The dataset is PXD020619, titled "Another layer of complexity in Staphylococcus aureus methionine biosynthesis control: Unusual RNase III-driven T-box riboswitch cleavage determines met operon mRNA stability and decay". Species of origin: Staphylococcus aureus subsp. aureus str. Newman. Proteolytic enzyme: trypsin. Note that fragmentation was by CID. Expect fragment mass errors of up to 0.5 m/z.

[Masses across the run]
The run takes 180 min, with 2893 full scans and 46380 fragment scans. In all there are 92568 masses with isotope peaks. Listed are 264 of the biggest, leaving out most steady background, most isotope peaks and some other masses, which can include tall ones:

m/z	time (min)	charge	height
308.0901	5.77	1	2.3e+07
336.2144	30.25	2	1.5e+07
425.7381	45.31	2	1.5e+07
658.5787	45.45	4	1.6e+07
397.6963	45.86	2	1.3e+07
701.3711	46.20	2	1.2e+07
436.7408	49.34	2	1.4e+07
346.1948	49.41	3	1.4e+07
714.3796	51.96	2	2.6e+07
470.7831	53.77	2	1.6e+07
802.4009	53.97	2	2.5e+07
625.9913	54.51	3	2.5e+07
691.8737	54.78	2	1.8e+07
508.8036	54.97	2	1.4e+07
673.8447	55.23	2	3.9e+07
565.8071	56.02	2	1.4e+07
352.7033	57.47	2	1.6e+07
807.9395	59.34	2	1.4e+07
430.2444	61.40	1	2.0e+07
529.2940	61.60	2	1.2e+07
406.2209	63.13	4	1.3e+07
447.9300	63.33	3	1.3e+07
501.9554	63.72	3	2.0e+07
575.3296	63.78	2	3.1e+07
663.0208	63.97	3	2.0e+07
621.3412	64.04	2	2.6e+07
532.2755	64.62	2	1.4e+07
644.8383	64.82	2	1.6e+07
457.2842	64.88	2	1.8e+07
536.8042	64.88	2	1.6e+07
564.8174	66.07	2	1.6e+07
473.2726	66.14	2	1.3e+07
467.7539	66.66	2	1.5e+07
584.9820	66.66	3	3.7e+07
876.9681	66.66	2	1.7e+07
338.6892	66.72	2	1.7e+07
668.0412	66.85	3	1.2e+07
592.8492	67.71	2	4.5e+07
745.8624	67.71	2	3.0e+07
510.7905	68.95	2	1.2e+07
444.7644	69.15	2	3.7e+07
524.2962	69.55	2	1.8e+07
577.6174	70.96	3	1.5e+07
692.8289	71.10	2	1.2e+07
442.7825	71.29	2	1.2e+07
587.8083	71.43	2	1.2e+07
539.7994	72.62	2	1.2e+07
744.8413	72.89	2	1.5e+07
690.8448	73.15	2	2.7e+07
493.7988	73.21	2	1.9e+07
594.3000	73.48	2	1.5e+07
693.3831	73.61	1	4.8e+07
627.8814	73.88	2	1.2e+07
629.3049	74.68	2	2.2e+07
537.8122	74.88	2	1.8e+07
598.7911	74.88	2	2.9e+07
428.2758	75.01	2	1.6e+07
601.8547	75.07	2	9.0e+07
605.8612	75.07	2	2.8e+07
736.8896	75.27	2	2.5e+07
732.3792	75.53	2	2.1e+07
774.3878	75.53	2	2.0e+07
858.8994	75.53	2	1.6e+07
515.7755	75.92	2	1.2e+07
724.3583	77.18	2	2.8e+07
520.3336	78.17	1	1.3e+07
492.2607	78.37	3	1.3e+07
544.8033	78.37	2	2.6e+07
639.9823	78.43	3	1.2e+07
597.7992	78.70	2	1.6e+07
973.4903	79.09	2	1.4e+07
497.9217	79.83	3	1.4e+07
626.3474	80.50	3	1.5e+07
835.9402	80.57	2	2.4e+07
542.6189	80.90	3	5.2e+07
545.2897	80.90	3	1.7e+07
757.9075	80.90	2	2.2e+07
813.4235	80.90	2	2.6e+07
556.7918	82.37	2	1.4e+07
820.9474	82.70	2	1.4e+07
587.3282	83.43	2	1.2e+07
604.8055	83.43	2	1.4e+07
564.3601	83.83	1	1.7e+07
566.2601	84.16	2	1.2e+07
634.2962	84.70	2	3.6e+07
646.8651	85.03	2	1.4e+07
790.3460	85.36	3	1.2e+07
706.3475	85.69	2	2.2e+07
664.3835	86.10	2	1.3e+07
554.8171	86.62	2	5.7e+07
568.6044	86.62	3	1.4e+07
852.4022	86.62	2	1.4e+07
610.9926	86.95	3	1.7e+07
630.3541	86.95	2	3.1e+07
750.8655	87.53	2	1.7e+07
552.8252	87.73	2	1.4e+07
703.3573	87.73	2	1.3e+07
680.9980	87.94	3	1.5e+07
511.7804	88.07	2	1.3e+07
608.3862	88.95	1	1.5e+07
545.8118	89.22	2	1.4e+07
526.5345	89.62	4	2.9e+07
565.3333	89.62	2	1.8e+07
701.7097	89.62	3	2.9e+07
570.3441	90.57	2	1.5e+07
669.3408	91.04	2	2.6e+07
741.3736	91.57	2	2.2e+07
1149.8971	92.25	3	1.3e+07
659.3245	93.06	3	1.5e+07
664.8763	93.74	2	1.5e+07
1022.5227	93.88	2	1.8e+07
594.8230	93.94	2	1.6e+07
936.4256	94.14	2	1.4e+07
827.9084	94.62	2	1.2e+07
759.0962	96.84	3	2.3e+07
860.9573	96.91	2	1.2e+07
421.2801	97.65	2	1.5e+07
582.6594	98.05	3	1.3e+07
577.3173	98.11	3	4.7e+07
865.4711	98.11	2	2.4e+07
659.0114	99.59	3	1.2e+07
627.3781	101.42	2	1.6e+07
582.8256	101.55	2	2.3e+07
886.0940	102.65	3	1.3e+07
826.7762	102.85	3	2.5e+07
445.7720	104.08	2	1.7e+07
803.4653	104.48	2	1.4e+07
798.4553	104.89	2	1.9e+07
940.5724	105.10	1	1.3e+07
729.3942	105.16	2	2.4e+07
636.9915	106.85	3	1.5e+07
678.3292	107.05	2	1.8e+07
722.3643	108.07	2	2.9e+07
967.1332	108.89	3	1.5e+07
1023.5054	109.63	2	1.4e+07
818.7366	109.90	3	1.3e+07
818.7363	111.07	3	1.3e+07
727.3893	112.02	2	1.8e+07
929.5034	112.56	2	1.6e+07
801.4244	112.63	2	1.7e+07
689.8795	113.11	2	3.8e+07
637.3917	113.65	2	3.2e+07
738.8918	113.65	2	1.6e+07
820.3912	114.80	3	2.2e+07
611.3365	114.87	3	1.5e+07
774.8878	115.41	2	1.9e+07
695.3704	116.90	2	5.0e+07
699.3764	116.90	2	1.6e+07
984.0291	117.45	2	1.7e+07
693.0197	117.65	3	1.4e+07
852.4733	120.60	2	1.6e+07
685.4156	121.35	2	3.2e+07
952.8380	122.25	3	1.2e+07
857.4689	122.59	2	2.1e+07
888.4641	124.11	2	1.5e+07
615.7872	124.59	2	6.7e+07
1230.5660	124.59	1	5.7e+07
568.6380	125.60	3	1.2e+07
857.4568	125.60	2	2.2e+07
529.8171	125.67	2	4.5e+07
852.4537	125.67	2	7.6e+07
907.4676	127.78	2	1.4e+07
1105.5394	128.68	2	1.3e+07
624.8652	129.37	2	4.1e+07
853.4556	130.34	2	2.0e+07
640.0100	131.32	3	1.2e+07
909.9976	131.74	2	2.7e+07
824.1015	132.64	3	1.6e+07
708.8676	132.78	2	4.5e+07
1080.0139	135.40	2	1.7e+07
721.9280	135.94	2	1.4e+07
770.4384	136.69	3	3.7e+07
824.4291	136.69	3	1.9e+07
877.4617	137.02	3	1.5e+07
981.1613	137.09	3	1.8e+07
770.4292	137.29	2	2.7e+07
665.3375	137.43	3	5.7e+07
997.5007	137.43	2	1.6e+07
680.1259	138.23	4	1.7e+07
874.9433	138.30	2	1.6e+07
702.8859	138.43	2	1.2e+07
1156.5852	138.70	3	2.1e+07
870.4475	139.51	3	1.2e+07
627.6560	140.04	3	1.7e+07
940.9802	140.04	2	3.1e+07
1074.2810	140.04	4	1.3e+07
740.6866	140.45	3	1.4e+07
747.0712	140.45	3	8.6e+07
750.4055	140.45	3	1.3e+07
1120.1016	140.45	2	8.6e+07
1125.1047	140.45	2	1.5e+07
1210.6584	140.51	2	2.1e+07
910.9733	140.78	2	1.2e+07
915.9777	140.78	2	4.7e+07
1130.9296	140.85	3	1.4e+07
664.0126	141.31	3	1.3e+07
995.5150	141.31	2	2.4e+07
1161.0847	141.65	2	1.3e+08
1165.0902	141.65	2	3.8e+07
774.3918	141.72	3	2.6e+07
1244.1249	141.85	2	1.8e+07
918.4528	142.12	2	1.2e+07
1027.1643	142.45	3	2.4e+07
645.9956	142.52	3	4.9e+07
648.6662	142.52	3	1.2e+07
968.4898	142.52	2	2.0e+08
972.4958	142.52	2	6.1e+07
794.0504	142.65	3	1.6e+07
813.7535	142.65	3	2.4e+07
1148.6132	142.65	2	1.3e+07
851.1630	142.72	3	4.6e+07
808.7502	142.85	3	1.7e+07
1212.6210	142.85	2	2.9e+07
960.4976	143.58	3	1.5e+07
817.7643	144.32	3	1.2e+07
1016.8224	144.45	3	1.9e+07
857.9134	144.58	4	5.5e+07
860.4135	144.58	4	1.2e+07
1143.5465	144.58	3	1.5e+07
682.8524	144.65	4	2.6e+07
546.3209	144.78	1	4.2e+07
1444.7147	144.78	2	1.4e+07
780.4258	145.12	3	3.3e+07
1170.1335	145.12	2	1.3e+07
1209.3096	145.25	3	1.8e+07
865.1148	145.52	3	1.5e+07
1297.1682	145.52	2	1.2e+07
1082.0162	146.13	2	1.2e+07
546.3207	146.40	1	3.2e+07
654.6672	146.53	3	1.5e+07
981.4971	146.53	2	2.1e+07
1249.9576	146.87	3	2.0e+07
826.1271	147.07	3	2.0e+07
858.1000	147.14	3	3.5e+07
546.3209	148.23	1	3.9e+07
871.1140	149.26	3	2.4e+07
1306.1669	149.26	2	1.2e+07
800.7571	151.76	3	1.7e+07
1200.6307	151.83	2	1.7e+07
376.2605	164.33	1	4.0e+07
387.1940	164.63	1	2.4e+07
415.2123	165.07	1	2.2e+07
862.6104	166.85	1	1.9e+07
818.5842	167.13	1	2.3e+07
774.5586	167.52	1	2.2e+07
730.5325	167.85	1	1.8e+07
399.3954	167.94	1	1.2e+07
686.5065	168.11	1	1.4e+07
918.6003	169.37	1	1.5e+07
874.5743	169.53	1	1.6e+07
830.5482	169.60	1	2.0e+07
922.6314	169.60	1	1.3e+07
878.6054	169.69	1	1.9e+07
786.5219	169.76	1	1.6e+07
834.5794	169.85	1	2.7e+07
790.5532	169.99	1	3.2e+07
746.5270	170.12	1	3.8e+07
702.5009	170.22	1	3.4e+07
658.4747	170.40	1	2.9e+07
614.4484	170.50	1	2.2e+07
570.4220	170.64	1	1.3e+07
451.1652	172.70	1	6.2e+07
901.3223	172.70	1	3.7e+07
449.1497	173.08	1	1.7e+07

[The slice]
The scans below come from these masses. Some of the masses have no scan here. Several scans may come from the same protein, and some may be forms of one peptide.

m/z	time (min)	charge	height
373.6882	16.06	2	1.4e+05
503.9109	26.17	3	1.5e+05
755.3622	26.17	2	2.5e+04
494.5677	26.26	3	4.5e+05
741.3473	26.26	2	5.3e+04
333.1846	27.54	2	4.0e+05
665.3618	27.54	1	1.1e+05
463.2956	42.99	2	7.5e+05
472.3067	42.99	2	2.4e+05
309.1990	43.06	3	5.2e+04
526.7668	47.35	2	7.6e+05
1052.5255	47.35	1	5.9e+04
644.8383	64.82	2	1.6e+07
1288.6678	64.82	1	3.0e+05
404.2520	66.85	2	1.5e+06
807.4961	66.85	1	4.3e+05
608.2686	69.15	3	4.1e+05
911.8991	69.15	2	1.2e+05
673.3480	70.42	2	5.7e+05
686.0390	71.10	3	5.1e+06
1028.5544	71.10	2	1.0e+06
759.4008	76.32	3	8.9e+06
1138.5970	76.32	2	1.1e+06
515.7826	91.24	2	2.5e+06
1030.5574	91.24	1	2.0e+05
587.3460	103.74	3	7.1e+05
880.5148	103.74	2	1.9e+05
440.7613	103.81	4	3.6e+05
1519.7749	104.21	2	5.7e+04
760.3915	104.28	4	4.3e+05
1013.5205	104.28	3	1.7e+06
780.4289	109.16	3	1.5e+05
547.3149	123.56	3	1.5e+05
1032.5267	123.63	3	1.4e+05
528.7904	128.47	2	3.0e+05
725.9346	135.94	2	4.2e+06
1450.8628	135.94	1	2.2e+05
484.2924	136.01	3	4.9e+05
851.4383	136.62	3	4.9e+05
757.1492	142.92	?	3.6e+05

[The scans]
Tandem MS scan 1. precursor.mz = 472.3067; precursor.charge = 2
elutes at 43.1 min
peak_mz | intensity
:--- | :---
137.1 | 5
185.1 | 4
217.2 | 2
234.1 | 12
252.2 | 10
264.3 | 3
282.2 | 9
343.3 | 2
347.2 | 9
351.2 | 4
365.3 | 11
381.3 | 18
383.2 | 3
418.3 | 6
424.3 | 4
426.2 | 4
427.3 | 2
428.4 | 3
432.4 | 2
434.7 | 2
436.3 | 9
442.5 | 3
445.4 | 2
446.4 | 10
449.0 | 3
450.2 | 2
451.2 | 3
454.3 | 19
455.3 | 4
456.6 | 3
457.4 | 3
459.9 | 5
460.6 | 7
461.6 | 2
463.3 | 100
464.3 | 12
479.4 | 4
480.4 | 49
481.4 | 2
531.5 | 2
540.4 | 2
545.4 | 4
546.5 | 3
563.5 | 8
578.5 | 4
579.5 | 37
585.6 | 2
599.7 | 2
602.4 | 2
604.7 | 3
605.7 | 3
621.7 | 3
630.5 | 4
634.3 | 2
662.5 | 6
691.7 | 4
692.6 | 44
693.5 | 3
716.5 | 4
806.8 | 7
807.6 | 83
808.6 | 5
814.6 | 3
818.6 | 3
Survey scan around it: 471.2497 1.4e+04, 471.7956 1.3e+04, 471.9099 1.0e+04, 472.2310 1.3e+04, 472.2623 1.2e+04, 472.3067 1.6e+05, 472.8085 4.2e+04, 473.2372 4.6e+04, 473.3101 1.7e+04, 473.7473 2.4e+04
Interpreted peaks: 185.1 y_1, 282.2 y_2, 381.3 y_3, 480.4 y_4, 579.5 y_5, 692.6 y_6, 807.6 y_7, 252.2 b_2, 365.3 b_3, 563.5 b_5, 662.5 b_6, 264.3 y_2-H2O, 234.1 b_2-H2O, 347.2 b_3-H2O, 446.4 b_4-H2O, 545.4 b_5-H2O, 436.3 a_4, 463.3 precursor-H2O(2+), 481.4 y_4 13C, 693.5 y_6 13C, 808.6 y_7 13C
Rank 1: K(+8.01)DLVVVPR(+10.01) [almost certain]

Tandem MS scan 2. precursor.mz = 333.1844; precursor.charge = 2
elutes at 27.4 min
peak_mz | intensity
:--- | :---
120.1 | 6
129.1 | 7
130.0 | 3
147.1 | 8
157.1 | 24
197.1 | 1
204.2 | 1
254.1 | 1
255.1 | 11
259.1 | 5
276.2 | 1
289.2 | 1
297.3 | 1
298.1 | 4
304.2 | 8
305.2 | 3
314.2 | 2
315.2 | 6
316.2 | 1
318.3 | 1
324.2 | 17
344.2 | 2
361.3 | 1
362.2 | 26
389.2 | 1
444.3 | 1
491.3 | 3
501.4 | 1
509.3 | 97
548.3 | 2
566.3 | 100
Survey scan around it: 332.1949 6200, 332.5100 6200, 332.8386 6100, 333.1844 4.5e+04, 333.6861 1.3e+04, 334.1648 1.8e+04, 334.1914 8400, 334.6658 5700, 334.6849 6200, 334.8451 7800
Interpreted peaks: 147.1 y_1, 305.2 y_3, 362.2 y_4, 509.3 y_5, 255.1 y_5(2+), 566.3 y_6, 157.1 b_2, 304.2 b_3, 361.3 b_4, 324.2 precursor-H2O(2+), 120.1 imm(F)
Rank 1: VGFGTGK [almost certain]

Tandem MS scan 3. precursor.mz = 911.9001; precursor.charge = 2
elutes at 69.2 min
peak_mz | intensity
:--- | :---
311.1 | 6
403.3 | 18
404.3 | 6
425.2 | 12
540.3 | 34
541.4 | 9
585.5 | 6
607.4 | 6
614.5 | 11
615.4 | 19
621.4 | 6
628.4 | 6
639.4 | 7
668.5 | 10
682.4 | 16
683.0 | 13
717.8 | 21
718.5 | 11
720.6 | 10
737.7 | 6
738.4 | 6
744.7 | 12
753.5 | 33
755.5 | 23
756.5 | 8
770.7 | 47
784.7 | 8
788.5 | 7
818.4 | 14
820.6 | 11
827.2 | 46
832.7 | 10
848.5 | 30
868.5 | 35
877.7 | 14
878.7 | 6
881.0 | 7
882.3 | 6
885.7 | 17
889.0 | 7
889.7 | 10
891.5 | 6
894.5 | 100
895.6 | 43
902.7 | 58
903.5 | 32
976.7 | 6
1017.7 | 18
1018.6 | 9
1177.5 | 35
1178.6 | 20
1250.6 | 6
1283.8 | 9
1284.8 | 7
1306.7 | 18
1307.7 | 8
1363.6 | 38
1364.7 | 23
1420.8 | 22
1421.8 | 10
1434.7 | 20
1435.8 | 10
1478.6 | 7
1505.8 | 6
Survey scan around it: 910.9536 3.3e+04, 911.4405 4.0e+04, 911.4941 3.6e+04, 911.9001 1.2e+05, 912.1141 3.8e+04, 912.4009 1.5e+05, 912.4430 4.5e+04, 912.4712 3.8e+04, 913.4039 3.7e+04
Interpreted peaks: 403.3 y_4, 540.3 y_5, 668.5 y_6, 755.5 y_7, 902.7 y_8, 1017.7 y_9, 1177.5 y_10, 1306.7 y_11, 1363.6 y_12, 682.4 y_12(2+), 1434.7 y_13, 717.8 y_13(2+), 1505.8 y_14, 753.5 y_14(2+), 827.2 y_15(2+), 1283.8 b_12, 1420.8 b_13, 738.4 y_7-NH3, 628.4 b_7-H2O, 788.5 b_8-H2O, 404.3 y_4 13C, 541.4 y_5 13C, 756.5 y_7 13C, 1018.6 y_9 13C, 1178.6 y_10 13C, 1284.8 b_12 13C, 1307.7 y_11 13C, 1364.7 y_12 13C, 1421.8 b_13 13C, 1435.8 y_13 13C
Rank 1: GLFAAGEC(+57.02)DFSQHGGNR [almost certain]

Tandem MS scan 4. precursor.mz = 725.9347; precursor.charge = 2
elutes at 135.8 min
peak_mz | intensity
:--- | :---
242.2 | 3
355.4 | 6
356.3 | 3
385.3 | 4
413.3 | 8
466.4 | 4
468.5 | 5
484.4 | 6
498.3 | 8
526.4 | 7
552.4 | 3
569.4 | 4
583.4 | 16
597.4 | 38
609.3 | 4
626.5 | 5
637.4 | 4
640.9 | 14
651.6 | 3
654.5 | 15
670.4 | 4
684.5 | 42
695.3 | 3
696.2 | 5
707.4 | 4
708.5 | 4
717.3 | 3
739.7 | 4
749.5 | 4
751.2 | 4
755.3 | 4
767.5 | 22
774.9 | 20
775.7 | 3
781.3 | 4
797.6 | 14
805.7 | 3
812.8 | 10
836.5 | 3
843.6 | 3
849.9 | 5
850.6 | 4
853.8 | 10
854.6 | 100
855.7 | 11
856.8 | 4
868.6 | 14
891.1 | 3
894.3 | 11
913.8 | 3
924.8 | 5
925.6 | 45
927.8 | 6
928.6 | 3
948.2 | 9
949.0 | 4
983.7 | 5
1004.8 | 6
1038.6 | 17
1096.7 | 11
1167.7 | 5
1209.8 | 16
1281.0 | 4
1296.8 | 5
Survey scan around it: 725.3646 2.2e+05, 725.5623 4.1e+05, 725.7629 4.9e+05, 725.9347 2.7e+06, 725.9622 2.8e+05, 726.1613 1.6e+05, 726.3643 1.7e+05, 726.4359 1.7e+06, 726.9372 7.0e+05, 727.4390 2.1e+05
Interpreted peaks: 242.2 y_2, 355.4 y_3, 468.5 y_4, 583.4 y_5, 684.5 y_6, 797.6 y_7, 854.6 y_8, 925.6 y_9, 1038.6 y_10, 1167.7 y_11, 640.9 y_12(2+), 413.3 b_4, 526.4 b_5, 597.4 b_6, 654.5 b_7, 767.5 b_8, 868.6 b_9, 983.7 b_10, 1096.7 b_11, 1209.8 b_12, 1296.8 b_13, 749.5 b_8-H2O, 850.6 b_9-H2O, 385.3 a_4, 498.3 a_5, 569.4 a_6, 626.5 a_7, 855.7 y_8 13C
Rank 1: AVLELAGITDILSK(+8.01) [almost certain]

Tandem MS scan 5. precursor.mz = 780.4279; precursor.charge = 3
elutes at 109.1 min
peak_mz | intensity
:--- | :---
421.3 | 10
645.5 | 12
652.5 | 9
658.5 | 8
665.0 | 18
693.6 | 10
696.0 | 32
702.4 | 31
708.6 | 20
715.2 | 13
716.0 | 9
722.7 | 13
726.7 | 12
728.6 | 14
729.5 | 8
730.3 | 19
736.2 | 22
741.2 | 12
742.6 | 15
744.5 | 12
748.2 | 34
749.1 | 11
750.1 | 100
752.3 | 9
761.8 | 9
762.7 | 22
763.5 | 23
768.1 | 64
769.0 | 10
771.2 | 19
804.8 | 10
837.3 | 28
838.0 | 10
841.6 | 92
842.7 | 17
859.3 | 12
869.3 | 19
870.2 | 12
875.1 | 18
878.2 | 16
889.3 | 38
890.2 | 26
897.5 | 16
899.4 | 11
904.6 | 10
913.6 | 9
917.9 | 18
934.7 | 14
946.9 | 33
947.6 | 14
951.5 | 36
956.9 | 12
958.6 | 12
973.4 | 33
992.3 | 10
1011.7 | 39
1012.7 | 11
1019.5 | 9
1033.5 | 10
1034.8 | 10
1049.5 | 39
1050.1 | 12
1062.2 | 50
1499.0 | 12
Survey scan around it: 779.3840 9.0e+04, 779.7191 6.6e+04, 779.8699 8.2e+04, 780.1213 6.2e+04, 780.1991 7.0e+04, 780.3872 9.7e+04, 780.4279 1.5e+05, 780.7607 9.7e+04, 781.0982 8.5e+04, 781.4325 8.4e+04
Interpreted peaks: 645.5 y_6, 744.5 y_7, 841.6 y_8, 421.3 y_8(2+), 1011.7 y_10, 992.3 y_18(2+), 1049.5 y_19(2+), 730.3 b_6, 958.6 b_8, 665.0 b_11(2+), 693.6 b_12(2+), 1499.0 b_13, 750.1 b_13(2+), 904.6 b_16(2+), 1033.5 b_19(2+), 842.7 y_8 13C, 1012.7 y_10 13C
Rank 1: IKDEEDVEKELGLPVLGSIQK [almost certain]

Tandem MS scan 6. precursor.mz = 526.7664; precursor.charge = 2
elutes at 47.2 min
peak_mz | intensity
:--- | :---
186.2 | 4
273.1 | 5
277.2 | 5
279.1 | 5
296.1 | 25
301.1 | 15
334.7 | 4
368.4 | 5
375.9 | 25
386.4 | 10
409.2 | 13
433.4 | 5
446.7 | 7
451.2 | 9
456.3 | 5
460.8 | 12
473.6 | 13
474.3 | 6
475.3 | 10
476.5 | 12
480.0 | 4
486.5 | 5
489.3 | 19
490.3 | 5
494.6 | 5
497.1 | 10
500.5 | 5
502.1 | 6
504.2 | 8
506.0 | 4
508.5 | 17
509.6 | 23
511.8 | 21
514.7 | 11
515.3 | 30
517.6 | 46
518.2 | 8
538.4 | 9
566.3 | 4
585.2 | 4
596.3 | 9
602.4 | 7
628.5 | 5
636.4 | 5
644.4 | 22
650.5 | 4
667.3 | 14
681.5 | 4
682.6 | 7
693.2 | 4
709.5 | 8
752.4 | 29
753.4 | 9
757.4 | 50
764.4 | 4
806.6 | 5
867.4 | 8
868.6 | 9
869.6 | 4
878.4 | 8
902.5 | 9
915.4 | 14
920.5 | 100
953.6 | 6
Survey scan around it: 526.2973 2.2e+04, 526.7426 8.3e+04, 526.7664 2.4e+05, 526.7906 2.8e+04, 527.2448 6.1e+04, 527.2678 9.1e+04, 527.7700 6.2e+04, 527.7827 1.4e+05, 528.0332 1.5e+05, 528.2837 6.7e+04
Interpreted peaks: 296.1 y_2, 409.2 y_3, 538.4 y_4, 667.3 y_5, 867.4 y_7, 186.2 b_2, 386.4 b_4, 515.3 b_5, 644.4 b_6, 757.4 b_7, 920.5 b_8, 460.8 b_8(2+), 279.1 y_2-NH3, 368.4 b_4-H2O, 902.5 b_8-H2O, 517.6 precursor-H2O(2+)
Rank 1: GKTVEELYN [almost certain]

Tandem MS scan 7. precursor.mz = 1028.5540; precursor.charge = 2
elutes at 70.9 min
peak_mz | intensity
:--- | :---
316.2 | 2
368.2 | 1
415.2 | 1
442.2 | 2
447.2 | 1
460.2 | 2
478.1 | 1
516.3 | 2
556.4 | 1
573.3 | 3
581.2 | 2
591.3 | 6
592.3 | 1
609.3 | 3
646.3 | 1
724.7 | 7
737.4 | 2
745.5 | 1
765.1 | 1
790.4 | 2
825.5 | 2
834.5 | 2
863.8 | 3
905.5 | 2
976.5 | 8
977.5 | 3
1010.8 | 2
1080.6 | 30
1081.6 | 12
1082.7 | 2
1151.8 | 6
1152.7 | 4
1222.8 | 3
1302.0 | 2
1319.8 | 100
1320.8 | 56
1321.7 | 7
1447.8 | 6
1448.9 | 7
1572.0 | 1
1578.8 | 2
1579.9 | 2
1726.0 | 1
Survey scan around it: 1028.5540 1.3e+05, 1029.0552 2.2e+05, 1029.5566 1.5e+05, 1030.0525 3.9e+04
Interpreted peaks: 556.4 y_6, 825.5 y_9, 1080.6 y_12, 1151.8 y_13, 1222.8 y_14, 1319.8 y_15, 1447.8 y_16, 724.7 y_16(2+), 1578.8 y_17, 863.8 y_18(2+), 609.3 b_6, 737.4 b_7, 905.5 b_9, 976.5 b_10, 460.2 b_5-H2O, 591.3 b_6-H2O, 977.5 b_10 13C, 1081.6 y_12 13C, 1152.7 y_13 13C, 1320.8 y_15 13C, 1579.9 y_17 13C
Rank 1: SGSVFMKPAAPGTGVIAGGPVR [highly likely]

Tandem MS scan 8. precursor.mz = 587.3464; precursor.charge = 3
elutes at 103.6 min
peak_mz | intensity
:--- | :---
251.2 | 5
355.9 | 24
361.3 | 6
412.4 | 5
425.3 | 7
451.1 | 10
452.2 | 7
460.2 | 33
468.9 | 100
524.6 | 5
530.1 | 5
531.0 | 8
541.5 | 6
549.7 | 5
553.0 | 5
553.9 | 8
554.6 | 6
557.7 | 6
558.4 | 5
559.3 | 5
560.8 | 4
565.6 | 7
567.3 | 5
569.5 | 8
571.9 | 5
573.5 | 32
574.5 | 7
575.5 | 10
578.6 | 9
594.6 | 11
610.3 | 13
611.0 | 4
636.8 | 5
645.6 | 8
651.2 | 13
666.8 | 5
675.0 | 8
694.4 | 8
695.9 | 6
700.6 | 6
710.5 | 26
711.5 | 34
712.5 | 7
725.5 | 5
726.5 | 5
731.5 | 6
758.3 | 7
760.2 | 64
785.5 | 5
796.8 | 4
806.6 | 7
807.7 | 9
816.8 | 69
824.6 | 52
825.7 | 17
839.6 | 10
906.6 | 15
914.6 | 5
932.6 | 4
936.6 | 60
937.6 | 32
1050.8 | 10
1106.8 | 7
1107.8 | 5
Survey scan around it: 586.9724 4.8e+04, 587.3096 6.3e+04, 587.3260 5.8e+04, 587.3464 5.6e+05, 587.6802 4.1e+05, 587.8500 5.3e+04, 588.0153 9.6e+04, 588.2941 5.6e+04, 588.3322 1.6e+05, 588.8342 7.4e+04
Interpreted peaks: 361.3 y_2, 573.5 y_4, 710.5 y_5, 355.9 y_5(2+), 839.6 y_6, 936.6 y_7, 468.9 y_7(2+), 1106.8 y_9, 553.9 y_9(2+), 610.3 y_10(2+), 675.0 y_11(2+), 731.5 y_12(2+), 760.2 y_13(2+), 816.8 y_14(2+), 412.4 b_4, 541.5 b_5, 711.5 b_7, 824.6 b_8, 1050.8 b_10, 594.6 b_11(2+), 651.2 b_12(2+), 700.6 b_13(2+), 807.7 y_14-H2O(2+), 806.6 b_8-H2O, 574.5 y_4 13C, 712.5 b_7 13C, 825.7 b_8 13C, 937.6 y_7 13C, 1107.8 y_9 13C
Rank 1: KLGIELGIPEHLVWR [almost certain]

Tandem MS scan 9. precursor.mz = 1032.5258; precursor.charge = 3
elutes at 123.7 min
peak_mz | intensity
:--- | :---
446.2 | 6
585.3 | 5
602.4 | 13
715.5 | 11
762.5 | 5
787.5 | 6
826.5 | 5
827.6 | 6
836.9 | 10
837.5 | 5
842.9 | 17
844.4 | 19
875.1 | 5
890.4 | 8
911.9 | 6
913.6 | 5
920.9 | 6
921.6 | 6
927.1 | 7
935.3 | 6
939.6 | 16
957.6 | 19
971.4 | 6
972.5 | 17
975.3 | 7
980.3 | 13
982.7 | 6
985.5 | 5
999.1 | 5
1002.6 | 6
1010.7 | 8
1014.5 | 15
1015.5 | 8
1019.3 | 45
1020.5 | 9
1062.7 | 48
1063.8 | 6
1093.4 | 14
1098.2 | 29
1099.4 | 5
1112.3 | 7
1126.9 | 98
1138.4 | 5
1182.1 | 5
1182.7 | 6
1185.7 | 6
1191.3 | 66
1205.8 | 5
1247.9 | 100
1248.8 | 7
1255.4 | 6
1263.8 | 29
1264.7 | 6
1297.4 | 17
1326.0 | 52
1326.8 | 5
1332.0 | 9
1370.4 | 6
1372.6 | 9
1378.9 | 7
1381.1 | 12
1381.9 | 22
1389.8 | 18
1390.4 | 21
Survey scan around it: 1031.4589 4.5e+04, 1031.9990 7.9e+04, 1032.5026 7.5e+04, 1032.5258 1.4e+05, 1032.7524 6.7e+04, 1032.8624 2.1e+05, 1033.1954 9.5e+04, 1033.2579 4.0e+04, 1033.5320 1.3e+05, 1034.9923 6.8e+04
Interpreted peaks: 1002.6 y_8, 1019.3 y_18(2+), 1062.7 y_19(2+), 1098.2 y_20(2+), 1126.9 y_21(2+), 1191.3 y_22(2+), 1247.9 y_23(2+), 1297.4 y_24(2+), 1326.0 y_25(2+), 1389.8 y_26(2+), 446.2 b_3, 602.4 b_5, 715.5 b_6, 844.4 b_7, 972.5 b_9, 1112.3 b_21(2+), 985.5 y_8-NH3, 585.3 b_5-NH3
Rank 1: (+57.02)-FIQGVIEGASPASNVTSHQLEELELNQK [more likely than not]

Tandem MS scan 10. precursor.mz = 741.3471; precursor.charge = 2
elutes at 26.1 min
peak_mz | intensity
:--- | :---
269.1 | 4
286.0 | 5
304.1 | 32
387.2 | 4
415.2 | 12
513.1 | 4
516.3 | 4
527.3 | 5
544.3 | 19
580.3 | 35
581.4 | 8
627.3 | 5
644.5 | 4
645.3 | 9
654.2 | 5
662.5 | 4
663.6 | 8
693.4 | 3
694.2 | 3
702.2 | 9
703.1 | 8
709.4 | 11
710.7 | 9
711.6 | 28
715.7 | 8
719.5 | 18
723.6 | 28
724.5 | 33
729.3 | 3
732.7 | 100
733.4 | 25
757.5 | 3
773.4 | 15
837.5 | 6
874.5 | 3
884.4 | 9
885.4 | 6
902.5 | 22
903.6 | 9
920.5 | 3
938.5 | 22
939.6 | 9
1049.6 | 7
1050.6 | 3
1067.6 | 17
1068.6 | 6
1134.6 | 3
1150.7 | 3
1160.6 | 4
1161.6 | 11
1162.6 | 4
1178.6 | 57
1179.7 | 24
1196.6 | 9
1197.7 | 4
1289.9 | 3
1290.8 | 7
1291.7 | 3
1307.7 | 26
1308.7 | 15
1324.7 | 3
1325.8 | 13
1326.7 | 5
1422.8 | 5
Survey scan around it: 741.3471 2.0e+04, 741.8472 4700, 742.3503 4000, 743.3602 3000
Interpreted peaks: 304.1 y_2, 580.3 y_4, 709.4 y_5, 837.5 y_6, 938.5 y_7, 1067.6 y_8, 1196.6 y_9, 1325.8 y_10, 663.6 y_10(2+), 415.2 b_3, 544.3 b_4, 645.3 b_5, 773.4 b_6, 902.5 b_7, 1178.6 b_9, 1307.7 b_10, 920.5 y_7-H2O, 269.1 b_2-NH3, 527.3 b_4-NH3, 627.3 b_5-H2O, 884.4 b_7-H2O, 1160.6 b_9-H2O, 1161.6 b_9-NH3, 516.3 a_4, 874.5 a_7, 1150.7 a_9, 732.7 precursor-H2O(2+), 581.4 y_4 13C, 903.6 b_7 13C, 939.6 y_7 13C, 1068.6 y_8 13C, 1162.6 b_9-NH3 13C, 1179.7 b_9 13C, 1197.7 y_9 13C, 1308.7 b_10 13C, 1326.7 y_10 13C
Rank 1: REEETKEFEER [almost certain]

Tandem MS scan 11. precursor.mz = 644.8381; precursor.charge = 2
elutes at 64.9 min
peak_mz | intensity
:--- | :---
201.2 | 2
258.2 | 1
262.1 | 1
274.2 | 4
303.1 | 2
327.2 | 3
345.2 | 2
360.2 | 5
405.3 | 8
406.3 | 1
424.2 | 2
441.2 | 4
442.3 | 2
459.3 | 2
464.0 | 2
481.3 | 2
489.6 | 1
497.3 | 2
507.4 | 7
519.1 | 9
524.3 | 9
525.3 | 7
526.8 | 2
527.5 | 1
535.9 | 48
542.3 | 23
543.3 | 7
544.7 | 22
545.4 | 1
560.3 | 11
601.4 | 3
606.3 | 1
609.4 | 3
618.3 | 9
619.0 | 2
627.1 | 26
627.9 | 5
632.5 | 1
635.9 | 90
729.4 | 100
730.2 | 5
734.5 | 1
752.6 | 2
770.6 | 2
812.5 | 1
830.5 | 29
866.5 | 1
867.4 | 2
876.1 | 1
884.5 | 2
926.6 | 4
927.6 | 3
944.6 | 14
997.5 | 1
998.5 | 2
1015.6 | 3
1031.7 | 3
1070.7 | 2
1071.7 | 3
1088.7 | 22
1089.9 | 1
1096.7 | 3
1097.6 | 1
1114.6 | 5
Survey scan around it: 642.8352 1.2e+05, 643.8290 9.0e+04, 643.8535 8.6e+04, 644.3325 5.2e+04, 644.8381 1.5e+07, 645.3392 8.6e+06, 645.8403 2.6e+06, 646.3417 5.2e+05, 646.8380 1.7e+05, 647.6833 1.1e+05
Interpreted peaks: 274.2 y_2, 405.3 y_3, 519.1 y_4, 729.4 y_6, 830.5 y_7, 944.6 y_8, 1031.7 y_9, 1088.7 y_10, 544.7 y_10(2+), 601.4 y_11(2+), 345.2 b_4, 459.3 b_5, 560.3 b_6, 770.6 b_8, 884.5 b_9, 1015.6 b_10, 1114.6 b_11, 926.6 y_8-H2O, 507.4 y_9-H2O(2+), 1071.7 y_10-NH3, 535.9 y_10-H2O(2+), 327.2 b_4-H2O, 441.2 b_5-H2O, 542.3 b_6-H2O, 752.6 b_8-H2O, 1096.7 b_11-H2O, 635.9 precursor-H2O(2+), 406.3 y_3 13C
Rank 1: SLGSNTPINMVR [almost certain]

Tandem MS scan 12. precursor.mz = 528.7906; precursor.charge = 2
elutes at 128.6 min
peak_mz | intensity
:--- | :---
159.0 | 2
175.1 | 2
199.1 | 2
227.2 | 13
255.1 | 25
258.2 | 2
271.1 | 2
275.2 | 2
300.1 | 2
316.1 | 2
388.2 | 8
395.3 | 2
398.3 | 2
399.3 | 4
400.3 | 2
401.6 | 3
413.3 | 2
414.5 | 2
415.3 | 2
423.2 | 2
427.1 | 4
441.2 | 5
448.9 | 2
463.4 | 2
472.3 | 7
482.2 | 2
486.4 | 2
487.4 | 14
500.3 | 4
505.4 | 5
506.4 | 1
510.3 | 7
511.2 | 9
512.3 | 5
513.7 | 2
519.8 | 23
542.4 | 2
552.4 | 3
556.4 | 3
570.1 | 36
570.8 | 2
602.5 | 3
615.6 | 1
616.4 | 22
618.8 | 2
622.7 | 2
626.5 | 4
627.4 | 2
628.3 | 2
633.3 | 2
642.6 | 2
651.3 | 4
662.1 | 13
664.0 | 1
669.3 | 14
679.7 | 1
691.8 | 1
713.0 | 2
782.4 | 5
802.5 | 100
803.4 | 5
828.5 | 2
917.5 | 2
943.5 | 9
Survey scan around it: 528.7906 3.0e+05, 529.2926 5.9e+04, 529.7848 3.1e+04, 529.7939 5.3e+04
Interpreted peaks: 388.2 y_3, 487.4 y_4, 616.4 y_5, 802.5 y_6, 401.6 y_6(2+), 255.1 b_2, 441.2 b_3, 570.1 b_4, 669.3 b_5, 782.4 b_6, 258.2 y_2-NH3, 423.2 b_3-H2O, 552.4 b_4-H2O, 651.3 b_5-H2O, 227.2 a_2, 519.8 precursor-H2O(2+), 803.4 y_6 13C
Rank 1: (+26.02)-IDWEVLQK [more likely than not]

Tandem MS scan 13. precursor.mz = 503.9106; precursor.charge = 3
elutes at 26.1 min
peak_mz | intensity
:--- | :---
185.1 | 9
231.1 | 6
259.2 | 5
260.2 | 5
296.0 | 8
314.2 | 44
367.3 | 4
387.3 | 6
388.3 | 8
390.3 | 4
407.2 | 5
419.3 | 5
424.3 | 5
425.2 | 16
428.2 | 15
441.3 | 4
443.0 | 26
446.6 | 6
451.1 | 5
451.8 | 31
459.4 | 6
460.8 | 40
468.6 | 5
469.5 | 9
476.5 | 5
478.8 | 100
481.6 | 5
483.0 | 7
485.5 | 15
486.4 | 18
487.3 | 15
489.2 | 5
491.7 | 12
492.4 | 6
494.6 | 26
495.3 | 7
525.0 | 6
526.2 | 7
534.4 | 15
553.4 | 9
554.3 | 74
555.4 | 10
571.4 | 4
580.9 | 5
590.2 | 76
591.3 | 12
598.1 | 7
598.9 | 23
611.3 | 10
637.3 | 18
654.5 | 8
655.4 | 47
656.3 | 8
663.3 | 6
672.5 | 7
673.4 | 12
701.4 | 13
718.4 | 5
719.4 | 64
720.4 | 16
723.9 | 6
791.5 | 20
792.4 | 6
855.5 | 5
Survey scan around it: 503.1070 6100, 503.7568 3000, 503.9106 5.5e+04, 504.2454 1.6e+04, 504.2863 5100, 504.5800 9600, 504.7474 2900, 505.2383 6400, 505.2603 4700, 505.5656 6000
Interpreted peaks: 185.1 y_1, 314.2 y_2, 590.2 y_4, 719.4 y_5, 855.5 y_6, 428.2 y_6(2+), 478.8 y_7(2+), 672.5 y_10(2+), 425.2 b_3, 554.3 b_4, 655.4 b_5, 791.5 b_6, 460.8 b_7(2+), 407.2 b_3-H2O, 637.3 b_5-H2O, 451.8 b_7-H2O(2+), 534.4 b_8(2+) or y_8-H2O(2+), 598.9 b_9(2+) or y_9-H2O(2+), 555.4 b_4 13C, 591.3 y_4 13C, 656.3 b_5 13C, 720.4 y_5 13C, 792.4 b_6 13C
Rank 1: R(+10.01)EEETK(+8.01)EFEER(+10.01) [almost certain]

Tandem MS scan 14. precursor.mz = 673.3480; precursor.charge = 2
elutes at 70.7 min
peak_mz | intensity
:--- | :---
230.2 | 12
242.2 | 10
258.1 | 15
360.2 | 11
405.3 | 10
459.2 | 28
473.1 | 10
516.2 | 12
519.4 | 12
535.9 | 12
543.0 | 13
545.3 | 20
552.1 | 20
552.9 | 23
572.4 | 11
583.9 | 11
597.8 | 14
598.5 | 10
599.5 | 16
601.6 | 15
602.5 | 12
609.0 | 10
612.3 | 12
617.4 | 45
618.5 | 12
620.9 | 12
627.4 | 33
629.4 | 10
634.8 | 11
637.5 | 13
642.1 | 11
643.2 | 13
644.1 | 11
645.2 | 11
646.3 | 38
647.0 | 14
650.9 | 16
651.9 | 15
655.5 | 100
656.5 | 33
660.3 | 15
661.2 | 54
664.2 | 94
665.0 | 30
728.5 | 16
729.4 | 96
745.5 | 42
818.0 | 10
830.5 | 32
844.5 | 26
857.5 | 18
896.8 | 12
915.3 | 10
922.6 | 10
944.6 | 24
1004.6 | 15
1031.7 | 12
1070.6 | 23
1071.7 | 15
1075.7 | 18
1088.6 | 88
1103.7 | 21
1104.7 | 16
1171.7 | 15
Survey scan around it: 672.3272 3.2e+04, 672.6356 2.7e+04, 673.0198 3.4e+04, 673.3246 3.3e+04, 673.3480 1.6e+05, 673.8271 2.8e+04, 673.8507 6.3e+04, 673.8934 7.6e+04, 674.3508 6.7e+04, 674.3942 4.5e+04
Interpreted peaks: 405.3 y_3, 519.4 y_4, 729.4 y_6, 830.5 y_7, 944.6 y_8, 1031.7 y_9, 1088.6 y_10, 601.6 y_11(2+), 258.1 b_2, 516.2 b_5, 617.4 b_6, 1171.7 b_11, 230.2 a_2, 664.2 precursor-H2O(2+), 618.5 b_6 13C
Rank 1: (+57.02)-SLGSNTPINMVR [about even]

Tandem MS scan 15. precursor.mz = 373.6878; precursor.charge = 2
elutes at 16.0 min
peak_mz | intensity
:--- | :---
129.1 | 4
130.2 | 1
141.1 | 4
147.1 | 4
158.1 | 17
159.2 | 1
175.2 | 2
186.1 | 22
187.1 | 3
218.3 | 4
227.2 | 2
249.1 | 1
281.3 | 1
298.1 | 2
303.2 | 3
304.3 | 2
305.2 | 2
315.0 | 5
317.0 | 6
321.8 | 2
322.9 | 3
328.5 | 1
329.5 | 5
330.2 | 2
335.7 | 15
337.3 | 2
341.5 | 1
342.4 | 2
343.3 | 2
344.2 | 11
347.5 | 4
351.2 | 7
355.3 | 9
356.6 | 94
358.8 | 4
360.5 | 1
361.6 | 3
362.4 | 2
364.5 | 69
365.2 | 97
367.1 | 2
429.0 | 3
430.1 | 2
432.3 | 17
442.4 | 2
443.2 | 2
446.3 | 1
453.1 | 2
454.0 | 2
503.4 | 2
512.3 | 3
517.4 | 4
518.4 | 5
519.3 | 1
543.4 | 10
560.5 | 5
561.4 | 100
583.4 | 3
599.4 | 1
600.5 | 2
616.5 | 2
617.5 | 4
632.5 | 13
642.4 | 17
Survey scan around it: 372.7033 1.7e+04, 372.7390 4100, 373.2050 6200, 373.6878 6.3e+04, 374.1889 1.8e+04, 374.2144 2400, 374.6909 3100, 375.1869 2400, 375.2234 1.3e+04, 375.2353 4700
Interpreted peaks: 147.1 y_1, 218.3 y_2, 432.3 y_4, 561.4 y_5, 632.5 y_6, 186.1 b_2, 600.5 b_6, 129.1 y_1-H2O, 543.4 y_5-H2O, 512.3 b_5-NH3, 583.4 b_6-NH3, 158.1 a_2, 364.5 precursor-H2O(2+)
Rank 1: NAEDVAK [almost certain]

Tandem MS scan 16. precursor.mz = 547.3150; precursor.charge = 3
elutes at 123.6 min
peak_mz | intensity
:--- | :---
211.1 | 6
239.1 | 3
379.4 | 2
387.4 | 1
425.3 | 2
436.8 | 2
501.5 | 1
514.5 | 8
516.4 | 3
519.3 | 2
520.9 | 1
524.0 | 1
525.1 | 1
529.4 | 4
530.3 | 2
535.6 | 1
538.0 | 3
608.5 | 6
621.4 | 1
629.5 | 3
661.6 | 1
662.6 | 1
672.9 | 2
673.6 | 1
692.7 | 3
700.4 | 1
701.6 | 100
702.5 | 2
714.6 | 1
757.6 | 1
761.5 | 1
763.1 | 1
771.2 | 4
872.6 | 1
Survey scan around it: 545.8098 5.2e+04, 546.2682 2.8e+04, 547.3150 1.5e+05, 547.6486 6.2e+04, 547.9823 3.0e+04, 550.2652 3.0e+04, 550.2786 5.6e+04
Interpreted peaks: 516.4 y_4, 629.5 y_5, 872.6 y_7, 436.8 y_7(2+), 608.5 y_10(2+), 701.6 y_12(2+), 239.1 b_2, 692.7 y_12-H2O(2+)
Rank 1: (+26.02)-VLGEITEDKLEIVR [more likely than not]

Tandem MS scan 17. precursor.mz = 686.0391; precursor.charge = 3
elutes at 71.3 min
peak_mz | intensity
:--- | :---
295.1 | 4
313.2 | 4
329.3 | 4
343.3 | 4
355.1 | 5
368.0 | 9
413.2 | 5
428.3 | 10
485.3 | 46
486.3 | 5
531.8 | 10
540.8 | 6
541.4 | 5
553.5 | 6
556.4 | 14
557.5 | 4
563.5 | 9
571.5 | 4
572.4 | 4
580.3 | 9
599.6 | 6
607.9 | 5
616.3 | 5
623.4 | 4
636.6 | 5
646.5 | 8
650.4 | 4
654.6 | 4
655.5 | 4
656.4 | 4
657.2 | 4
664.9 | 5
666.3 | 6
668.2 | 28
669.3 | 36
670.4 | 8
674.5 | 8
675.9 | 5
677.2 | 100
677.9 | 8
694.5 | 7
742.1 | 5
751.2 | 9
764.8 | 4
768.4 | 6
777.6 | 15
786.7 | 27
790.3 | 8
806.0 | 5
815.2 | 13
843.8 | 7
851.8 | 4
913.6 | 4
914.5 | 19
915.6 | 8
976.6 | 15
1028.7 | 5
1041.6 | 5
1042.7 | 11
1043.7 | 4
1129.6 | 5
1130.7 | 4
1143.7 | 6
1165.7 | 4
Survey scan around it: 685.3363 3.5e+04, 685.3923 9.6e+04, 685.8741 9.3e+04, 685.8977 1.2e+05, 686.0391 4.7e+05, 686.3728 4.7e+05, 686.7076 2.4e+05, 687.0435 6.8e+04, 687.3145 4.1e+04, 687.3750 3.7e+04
Interpreted peaks: 428.3 y_4, 485.3 y_5, 556.4 y_6, 669.3 y_7, 768.4 y_8, 790.3 y_17(2+), 976.6 b_10, 694.5 b_15(2+), 751.2 b_16(2+), 786.7 b_17(2+), 815.2 b_18(2+), 531.8 y_12-H2O(2+), 313.2 b_4-H2O, 777.6 b_17-H2O(2+), 486.3 y_5 13C, 557.5 y_6 13C, 670.4 y_7 13C
Rank 1: SGSVFMKPAAPGTGVIAGGPVR [highly likely]

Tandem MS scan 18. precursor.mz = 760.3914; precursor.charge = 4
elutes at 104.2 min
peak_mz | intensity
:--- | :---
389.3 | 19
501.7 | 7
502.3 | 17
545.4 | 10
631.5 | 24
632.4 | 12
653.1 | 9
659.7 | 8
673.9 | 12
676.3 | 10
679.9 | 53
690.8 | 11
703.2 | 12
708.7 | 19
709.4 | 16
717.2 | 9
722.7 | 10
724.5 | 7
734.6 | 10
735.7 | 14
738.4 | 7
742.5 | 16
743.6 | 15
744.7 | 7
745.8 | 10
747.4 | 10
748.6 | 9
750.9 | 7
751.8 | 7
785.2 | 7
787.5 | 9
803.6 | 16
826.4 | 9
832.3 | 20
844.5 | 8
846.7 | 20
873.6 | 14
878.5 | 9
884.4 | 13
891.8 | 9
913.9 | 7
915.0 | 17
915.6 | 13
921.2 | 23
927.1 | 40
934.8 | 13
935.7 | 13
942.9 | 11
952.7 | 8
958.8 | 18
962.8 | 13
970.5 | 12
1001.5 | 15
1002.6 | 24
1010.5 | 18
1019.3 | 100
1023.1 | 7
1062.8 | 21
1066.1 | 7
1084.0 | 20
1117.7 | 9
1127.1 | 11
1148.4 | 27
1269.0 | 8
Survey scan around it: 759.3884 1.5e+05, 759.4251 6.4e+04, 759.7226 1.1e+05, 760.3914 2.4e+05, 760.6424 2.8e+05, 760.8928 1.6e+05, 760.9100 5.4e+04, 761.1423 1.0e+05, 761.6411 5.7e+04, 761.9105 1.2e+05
Interpreted peaks: 502.3 y_4, 631.5 y_5, 873.6 y_7, 734.6 y_12(2+), 785.2 y_13(2+), 891.8 y_15(2+), 970.5 y_17(2+), 679.9 y_18(3+), 1062.8 y_19(2+), 927.1 y_26(3+), 545.4 b_5, 787.5 b_7, 844.5 b_8, 915.6 b_9, 962.8 b_19(2+), 1084.0 b_21(2+), 1148.4 b_22(2+), 389.3 y_3 or b_3, 1002.6 y_8 or b_10, 1019.3 y_18(2+) or b_20(2+), 632.4 y_5 13C
Rank 1: FIQGVIEGASPASNVTSHQLEELELNQK [almost certain]

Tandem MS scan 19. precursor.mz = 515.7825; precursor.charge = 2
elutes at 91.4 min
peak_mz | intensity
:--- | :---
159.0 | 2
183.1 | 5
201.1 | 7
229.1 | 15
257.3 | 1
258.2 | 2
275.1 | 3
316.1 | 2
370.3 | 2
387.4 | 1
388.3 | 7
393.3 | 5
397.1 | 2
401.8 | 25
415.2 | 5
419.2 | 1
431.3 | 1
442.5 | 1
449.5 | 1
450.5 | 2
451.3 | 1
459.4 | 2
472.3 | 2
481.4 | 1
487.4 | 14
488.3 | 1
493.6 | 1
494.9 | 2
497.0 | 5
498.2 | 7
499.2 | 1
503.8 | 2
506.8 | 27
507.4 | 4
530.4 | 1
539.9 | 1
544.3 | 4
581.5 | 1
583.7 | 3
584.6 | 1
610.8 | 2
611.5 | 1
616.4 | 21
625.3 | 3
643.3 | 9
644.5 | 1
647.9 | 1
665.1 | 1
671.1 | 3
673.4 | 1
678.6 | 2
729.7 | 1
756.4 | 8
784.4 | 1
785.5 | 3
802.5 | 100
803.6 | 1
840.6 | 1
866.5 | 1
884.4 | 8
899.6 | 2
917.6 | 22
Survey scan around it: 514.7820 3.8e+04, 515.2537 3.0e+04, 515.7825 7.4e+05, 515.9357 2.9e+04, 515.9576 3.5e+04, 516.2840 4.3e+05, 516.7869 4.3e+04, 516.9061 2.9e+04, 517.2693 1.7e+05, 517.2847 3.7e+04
Interpreted peaks: 275.1 y_2, 388.3 y_3, 487.4 y_4, 616.4 y_5, 802.5 y_6, 401.8 y_6(2+), 917.6 y_7, 229.1 b_2, 415.2 b_3, 544.3 b_4, 643.3 b_5, 756.4 b_6, 884.4 b_7, 785.5 y_6-NH3, 625.3 b_5-H2O, 201.1 a_2, 506.8 precursor-H2O(2+), 488.3 y_4 13C, 644.5 b_5 13C, 803.6 y_6 13C
Rank 1: IDWEVLQK [almost certain]

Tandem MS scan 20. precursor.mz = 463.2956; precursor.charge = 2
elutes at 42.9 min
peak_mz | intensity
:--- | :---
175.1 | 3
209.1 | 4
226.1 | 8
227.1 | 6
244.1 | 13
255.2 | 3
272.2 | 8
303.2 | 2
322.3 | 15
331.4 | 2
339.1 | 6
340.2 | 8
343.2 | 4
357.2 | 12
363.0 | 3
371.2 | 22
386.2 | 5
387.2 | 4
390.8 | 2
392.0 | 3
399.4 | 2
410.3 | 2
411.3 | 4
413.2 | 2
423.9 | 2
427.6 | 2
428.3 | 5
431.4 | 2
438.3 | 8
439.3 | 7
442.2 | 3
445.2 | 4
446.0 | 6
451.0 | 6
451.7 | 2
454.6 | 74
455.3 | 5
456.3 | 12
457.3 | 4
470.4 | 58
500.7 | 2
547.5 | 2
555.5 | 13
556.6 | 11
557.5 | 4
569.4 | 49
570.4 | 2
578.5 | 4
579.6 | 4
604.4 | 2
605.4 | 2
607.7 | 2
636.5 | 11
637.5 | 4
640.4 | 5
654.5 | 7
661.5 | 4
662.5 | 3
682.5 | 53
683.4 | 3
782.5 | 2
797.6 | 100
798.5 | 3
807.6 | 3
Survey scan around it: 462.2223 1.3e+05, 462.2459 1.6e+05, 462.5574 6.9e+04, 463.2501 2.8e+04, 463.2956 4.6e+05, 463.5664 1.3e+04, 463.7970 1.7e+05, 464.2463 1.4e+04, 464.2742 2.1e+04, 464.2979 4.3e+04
Interpreted peaks: 175.1 y_1, 272.2 y_2, 371.2 y_3, 470.4 y_4, 569.4 y_5, 682.5 y_6, 797.6 y_7, 244.1 b_2, 357.2 b_3, 456.3 b_4, 555.5 b_5, 654.5 b_6, 255.2 y_2-NH3, 226.1 b_2-H2O, 340.2 b_3-NH3, 438.3 b_4-H2O, 636.5 b_6-H2O, 428.3 a_4, 454.6 precursor-H2O(2+), 457.3 b_4 13C, 570.4 y_5 13C, 683.4 y_6 13C, 798.5 y_7 13C
Rank 1: KDLVVVPR [almost certain]

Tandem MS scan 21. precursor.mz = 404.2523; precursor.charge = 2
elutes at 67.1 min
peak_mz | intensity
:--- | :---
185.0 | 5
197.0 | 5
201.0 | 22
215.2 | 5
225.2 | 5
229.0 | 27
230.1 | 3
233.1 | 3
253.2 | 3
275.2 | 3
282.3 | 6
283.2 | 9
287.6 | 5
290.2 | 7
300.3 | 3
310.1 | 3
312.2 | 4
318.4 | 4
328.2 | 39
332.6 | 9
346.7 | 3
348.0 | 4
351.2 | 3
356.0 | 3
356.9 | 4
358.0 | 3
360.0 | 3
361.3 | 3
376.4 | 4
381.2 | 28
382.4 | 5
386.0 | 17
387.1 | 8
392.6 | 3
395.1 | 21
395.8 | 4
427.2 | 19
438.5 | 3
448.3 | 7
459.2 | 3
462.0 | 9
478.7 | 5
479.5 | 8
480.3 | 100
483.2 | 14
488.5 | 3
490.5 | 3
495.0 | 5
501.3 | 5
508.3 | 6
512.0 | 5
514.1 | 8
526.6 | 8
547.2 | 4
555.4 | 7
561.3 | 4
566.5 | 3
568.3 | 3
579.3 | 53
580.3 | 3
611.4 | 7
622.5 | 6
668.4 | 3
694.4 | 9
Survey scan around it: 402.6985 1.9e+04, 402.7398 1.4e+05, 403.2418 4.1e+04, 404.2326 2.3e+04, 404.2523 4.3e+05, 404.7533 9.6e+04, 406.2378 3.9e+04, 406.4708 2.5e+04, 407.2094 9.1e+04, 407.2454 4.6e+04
Against scan 1, the neutral mass is about 136.11 Da lighter. Recurring here: that scan's y_1, y_3, y_4 and y_5. Shifted by that mass: that scan's b_3 to 229.0 (b_2 here), b_5 to 427.2 (b_4 here).
Interpreted peaks: 185.0 y_1, 381.2 y_3, 480.3 y_4, 579.3 y_5, 229.0 b_2, 328.2 b_3, 427.2 b_4, 310.1 b_3-H2O, 508.3 b_5-H2O, 201.0 a_2, 395.1 precursor-H2O(2+), 580.3 y_5 13C
Rank 1: DLVVVPR(+10.01) [almost certain]

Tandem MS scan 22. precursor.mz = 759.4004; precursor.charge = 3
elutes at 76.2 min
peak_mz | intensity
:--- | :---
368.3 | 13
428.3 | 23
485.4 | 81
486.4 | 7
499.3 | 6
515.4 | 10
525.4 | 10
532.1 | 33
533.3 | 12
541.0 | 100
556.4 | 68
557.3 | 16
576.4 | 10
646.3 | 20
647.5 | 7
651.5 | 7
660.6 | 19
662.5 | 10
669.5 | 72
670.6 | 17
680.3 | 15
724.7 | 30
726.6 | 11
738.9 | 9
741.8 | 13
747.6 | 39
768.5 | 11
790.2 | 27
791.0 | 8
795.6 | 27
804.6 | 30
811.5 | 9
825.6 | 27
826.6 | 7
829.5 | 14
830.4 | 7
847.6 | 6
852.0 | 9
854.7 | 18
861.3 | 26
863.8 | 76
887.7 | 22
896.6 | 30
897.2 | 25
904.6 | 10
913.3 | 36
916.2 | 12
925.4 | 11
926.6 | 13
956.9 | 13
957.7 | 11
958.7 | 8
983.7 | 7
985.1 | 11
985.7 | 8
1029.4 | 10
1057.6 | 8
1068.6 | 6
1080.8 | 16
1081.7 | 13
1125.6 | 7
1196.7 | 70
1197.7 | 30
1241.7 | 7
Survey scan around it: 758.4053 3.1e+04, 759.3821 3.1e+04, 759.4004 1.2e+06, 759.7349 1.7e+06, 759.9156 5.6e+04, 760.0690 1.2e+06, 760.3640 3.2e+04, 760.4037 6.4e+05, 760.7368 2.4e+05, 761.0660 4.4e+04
Against scan 17, this peptide measures about 220.08 Da heavier. Recurring here: that scan's y_4, y_5, y_6, y_7, y_8 and y_17(2+). Shifted by that mass, divided by the ion's charge: that scan's b_10 to 1196.7 (b_12 here), b_15(2+) to 804.6 (b_17(2+) here), b_16(2+) to 861.3 (b_18(2+) here), b_17(2+) to 896.6 (b_19(2+) here), b_18(2+) to 925.4 (b_20(2+) here).
Interpreted peaks: 428.3 y_4, 485.4 y_5, 556.4 y_6, 669.5 y_7, 768.5 y_8, 825.6 y_9, 926.6 y_10, 983.7 y_11, 1080.8 y_12, 541.0 y_12(2+), 576.4 y_13(2+), 660.6 y_15(2+), 724.7 y_16(2+), 790.2 y_17(2+), 863.8 y_18(2+), 913.3 y_19(2+), 956.9 y_20(2+), 985.1 y_21(2+), 829.5 b_8, 1125.6 b_11, 1196.7 b_12, 726.6 b_15(2+), 804.6 b_17(2+), 861.3 b_18(2+), 896.6 b_19(2+), 925.4 b_20(2+), 854.7 y_18-H2O(2+), 680.3 b_7-H2O, 811.5 b_8-H2O, 795.6 b_17-H2O(2+), 852.0 b_18-H2O(2+), 887.7 b_19-H2O(2+), 916.2 b_20-H2O(2+), 486.4 y_5 13C, 557.3 y_6 13C, 670.6 y_7 13C, 826.6 y_9 13C, 830.4 b_8 13C, 1081.7 y_12 13C, 1197.7 b_12 13C
Rank 1: YGSGSVFMKPAAPGTGVIAGGPVR [almost certain]

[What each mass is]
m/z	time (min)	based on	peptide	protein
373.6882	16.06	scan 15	NAEDVAK	rpsE
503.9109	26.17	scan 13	R(+10.01)EEETK(+8.01)EFEER(+10.01)	rpsE
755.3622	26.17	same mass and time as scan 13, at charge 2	R(+10.01)EEETK(+8.01)EFEER(+10.01)	rpsE
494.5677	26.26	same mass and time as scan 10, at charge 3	REEETKEFEER	rpsE
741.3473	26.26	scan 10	REEETKEFEER	rpsE
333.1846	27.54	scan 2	VGFGTGK	rpsE
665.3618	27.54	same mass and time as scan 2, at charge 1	VGFGTGK	rpsE
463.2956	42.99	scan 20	KDLVVVPR	rpsE
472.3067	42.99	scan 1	K(+8.01)DLVVVPR(+10.01)	rpsE
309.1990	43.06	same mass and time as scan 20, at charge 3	KDLVVVPR	rpsE
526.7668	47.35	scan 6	GKTVEELYN	rpsE
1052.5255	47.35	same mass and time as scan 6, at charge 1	GKTVEELYN	rpsE
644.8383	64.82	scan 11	SLGSNTPINMVR	rpsE
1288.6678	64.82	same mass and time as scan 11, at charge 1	SLGSNTPINMVR	rpsE
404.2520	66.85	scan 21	DLVVVPR(+10.01)	rpsE
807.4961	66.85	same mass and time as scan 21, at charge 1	DLVVVPR(+10.01)	rpsE
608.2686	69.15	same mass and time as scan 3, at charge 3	GLFAAGEC(+57.02)DFSQHGGNR	sdhA
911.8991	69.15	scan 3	GLFAAGEC(+57.02)DFSQHGGNR	sdhA
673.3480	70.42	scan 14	(+57.02)-SLGSNTPINMVR (only a guess)	rpsE, if the peptide is right
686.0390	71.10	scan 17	SGSVFMKPAAPGTGVIAGGPVR	rpsE
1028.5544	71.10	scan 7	SGSVFMKPAAPGTGVIAGGPVR	rpsE
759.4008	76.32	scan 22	YGSGSVFMKPAAPGTGVIAGGPVR	rpsE
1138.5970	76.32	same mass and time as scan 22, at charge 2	YGSGSVFMKPAAPGTGVIAGGPVR	rpsE
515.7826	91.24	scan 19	IDWEVLQK	guaA
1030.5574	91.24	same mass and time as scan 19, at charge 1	IDWEVLQK	guaA
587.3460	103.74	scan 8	KLGIELGIPEHLVWR	guaA
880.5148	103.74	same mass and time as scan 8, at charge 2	KLGIELGIPEHLVWR	guaA
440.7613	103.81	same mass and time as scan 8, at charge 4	KLGIELGIPEHLVWR	guaA
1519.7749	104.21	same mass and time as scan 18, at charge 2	FIQGVIEGASPASNVTSHQLEELELNQK	acyP
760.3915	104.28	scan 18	FIQGVIEGASPASNVTSHQLEELELNQK	acyP
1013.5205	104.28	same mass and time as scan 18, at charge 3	FIQGVIEGASPASNVTSHQLEELELNQK	acyP
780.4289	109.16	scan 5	IKDEEDVEKELGLPVLGSIQK	cap5A (or a close relative)
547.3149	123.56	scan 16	(+26.02)-VLGEITEDKLEIVR (uncertain)	guaA, if the peptide is right
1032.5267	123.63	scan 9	(+57.02)-FIQGVIEGASPASNVTSHQLEELELNQK (uncertain)	acyP, if the peptide is right
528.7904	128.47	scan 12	(+26.02)-IDWEVLQK (uncertain)	guaA, if the peptide is right
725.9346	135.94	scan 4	AVLELAGITDILSK(+8.01)	rpsE
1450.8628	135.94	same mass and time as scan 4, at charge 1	AVLELAGITDILSK(+8.01)	rpsE
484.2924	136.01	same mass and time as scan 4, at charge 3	AVLELAGITDILSK(+8.01)	rpsE
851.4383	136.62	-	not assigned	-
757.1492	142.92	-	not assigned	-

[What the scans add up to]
- Scans 1, 2, 4, 6, 7, 10, 11, 13, 15, 17, 20, 21 and 22: 10 peptides of Small ribosomal subunit protein uS5 (rpsE, P66578). These scans cover residues 4-14, 46-52, 69-76, 89-138, 149-155 and 158-166 of its 166 residues. Scan 14 may belong here too.
- Scans 8 and 19: 2 peptides of GMP synthase [glutamine-hydrolyzing] (guaA, A6QE71). These scans cover residues 374-388 and 476-483 of its 513 residues. Scans 12 and 16 may belong here too.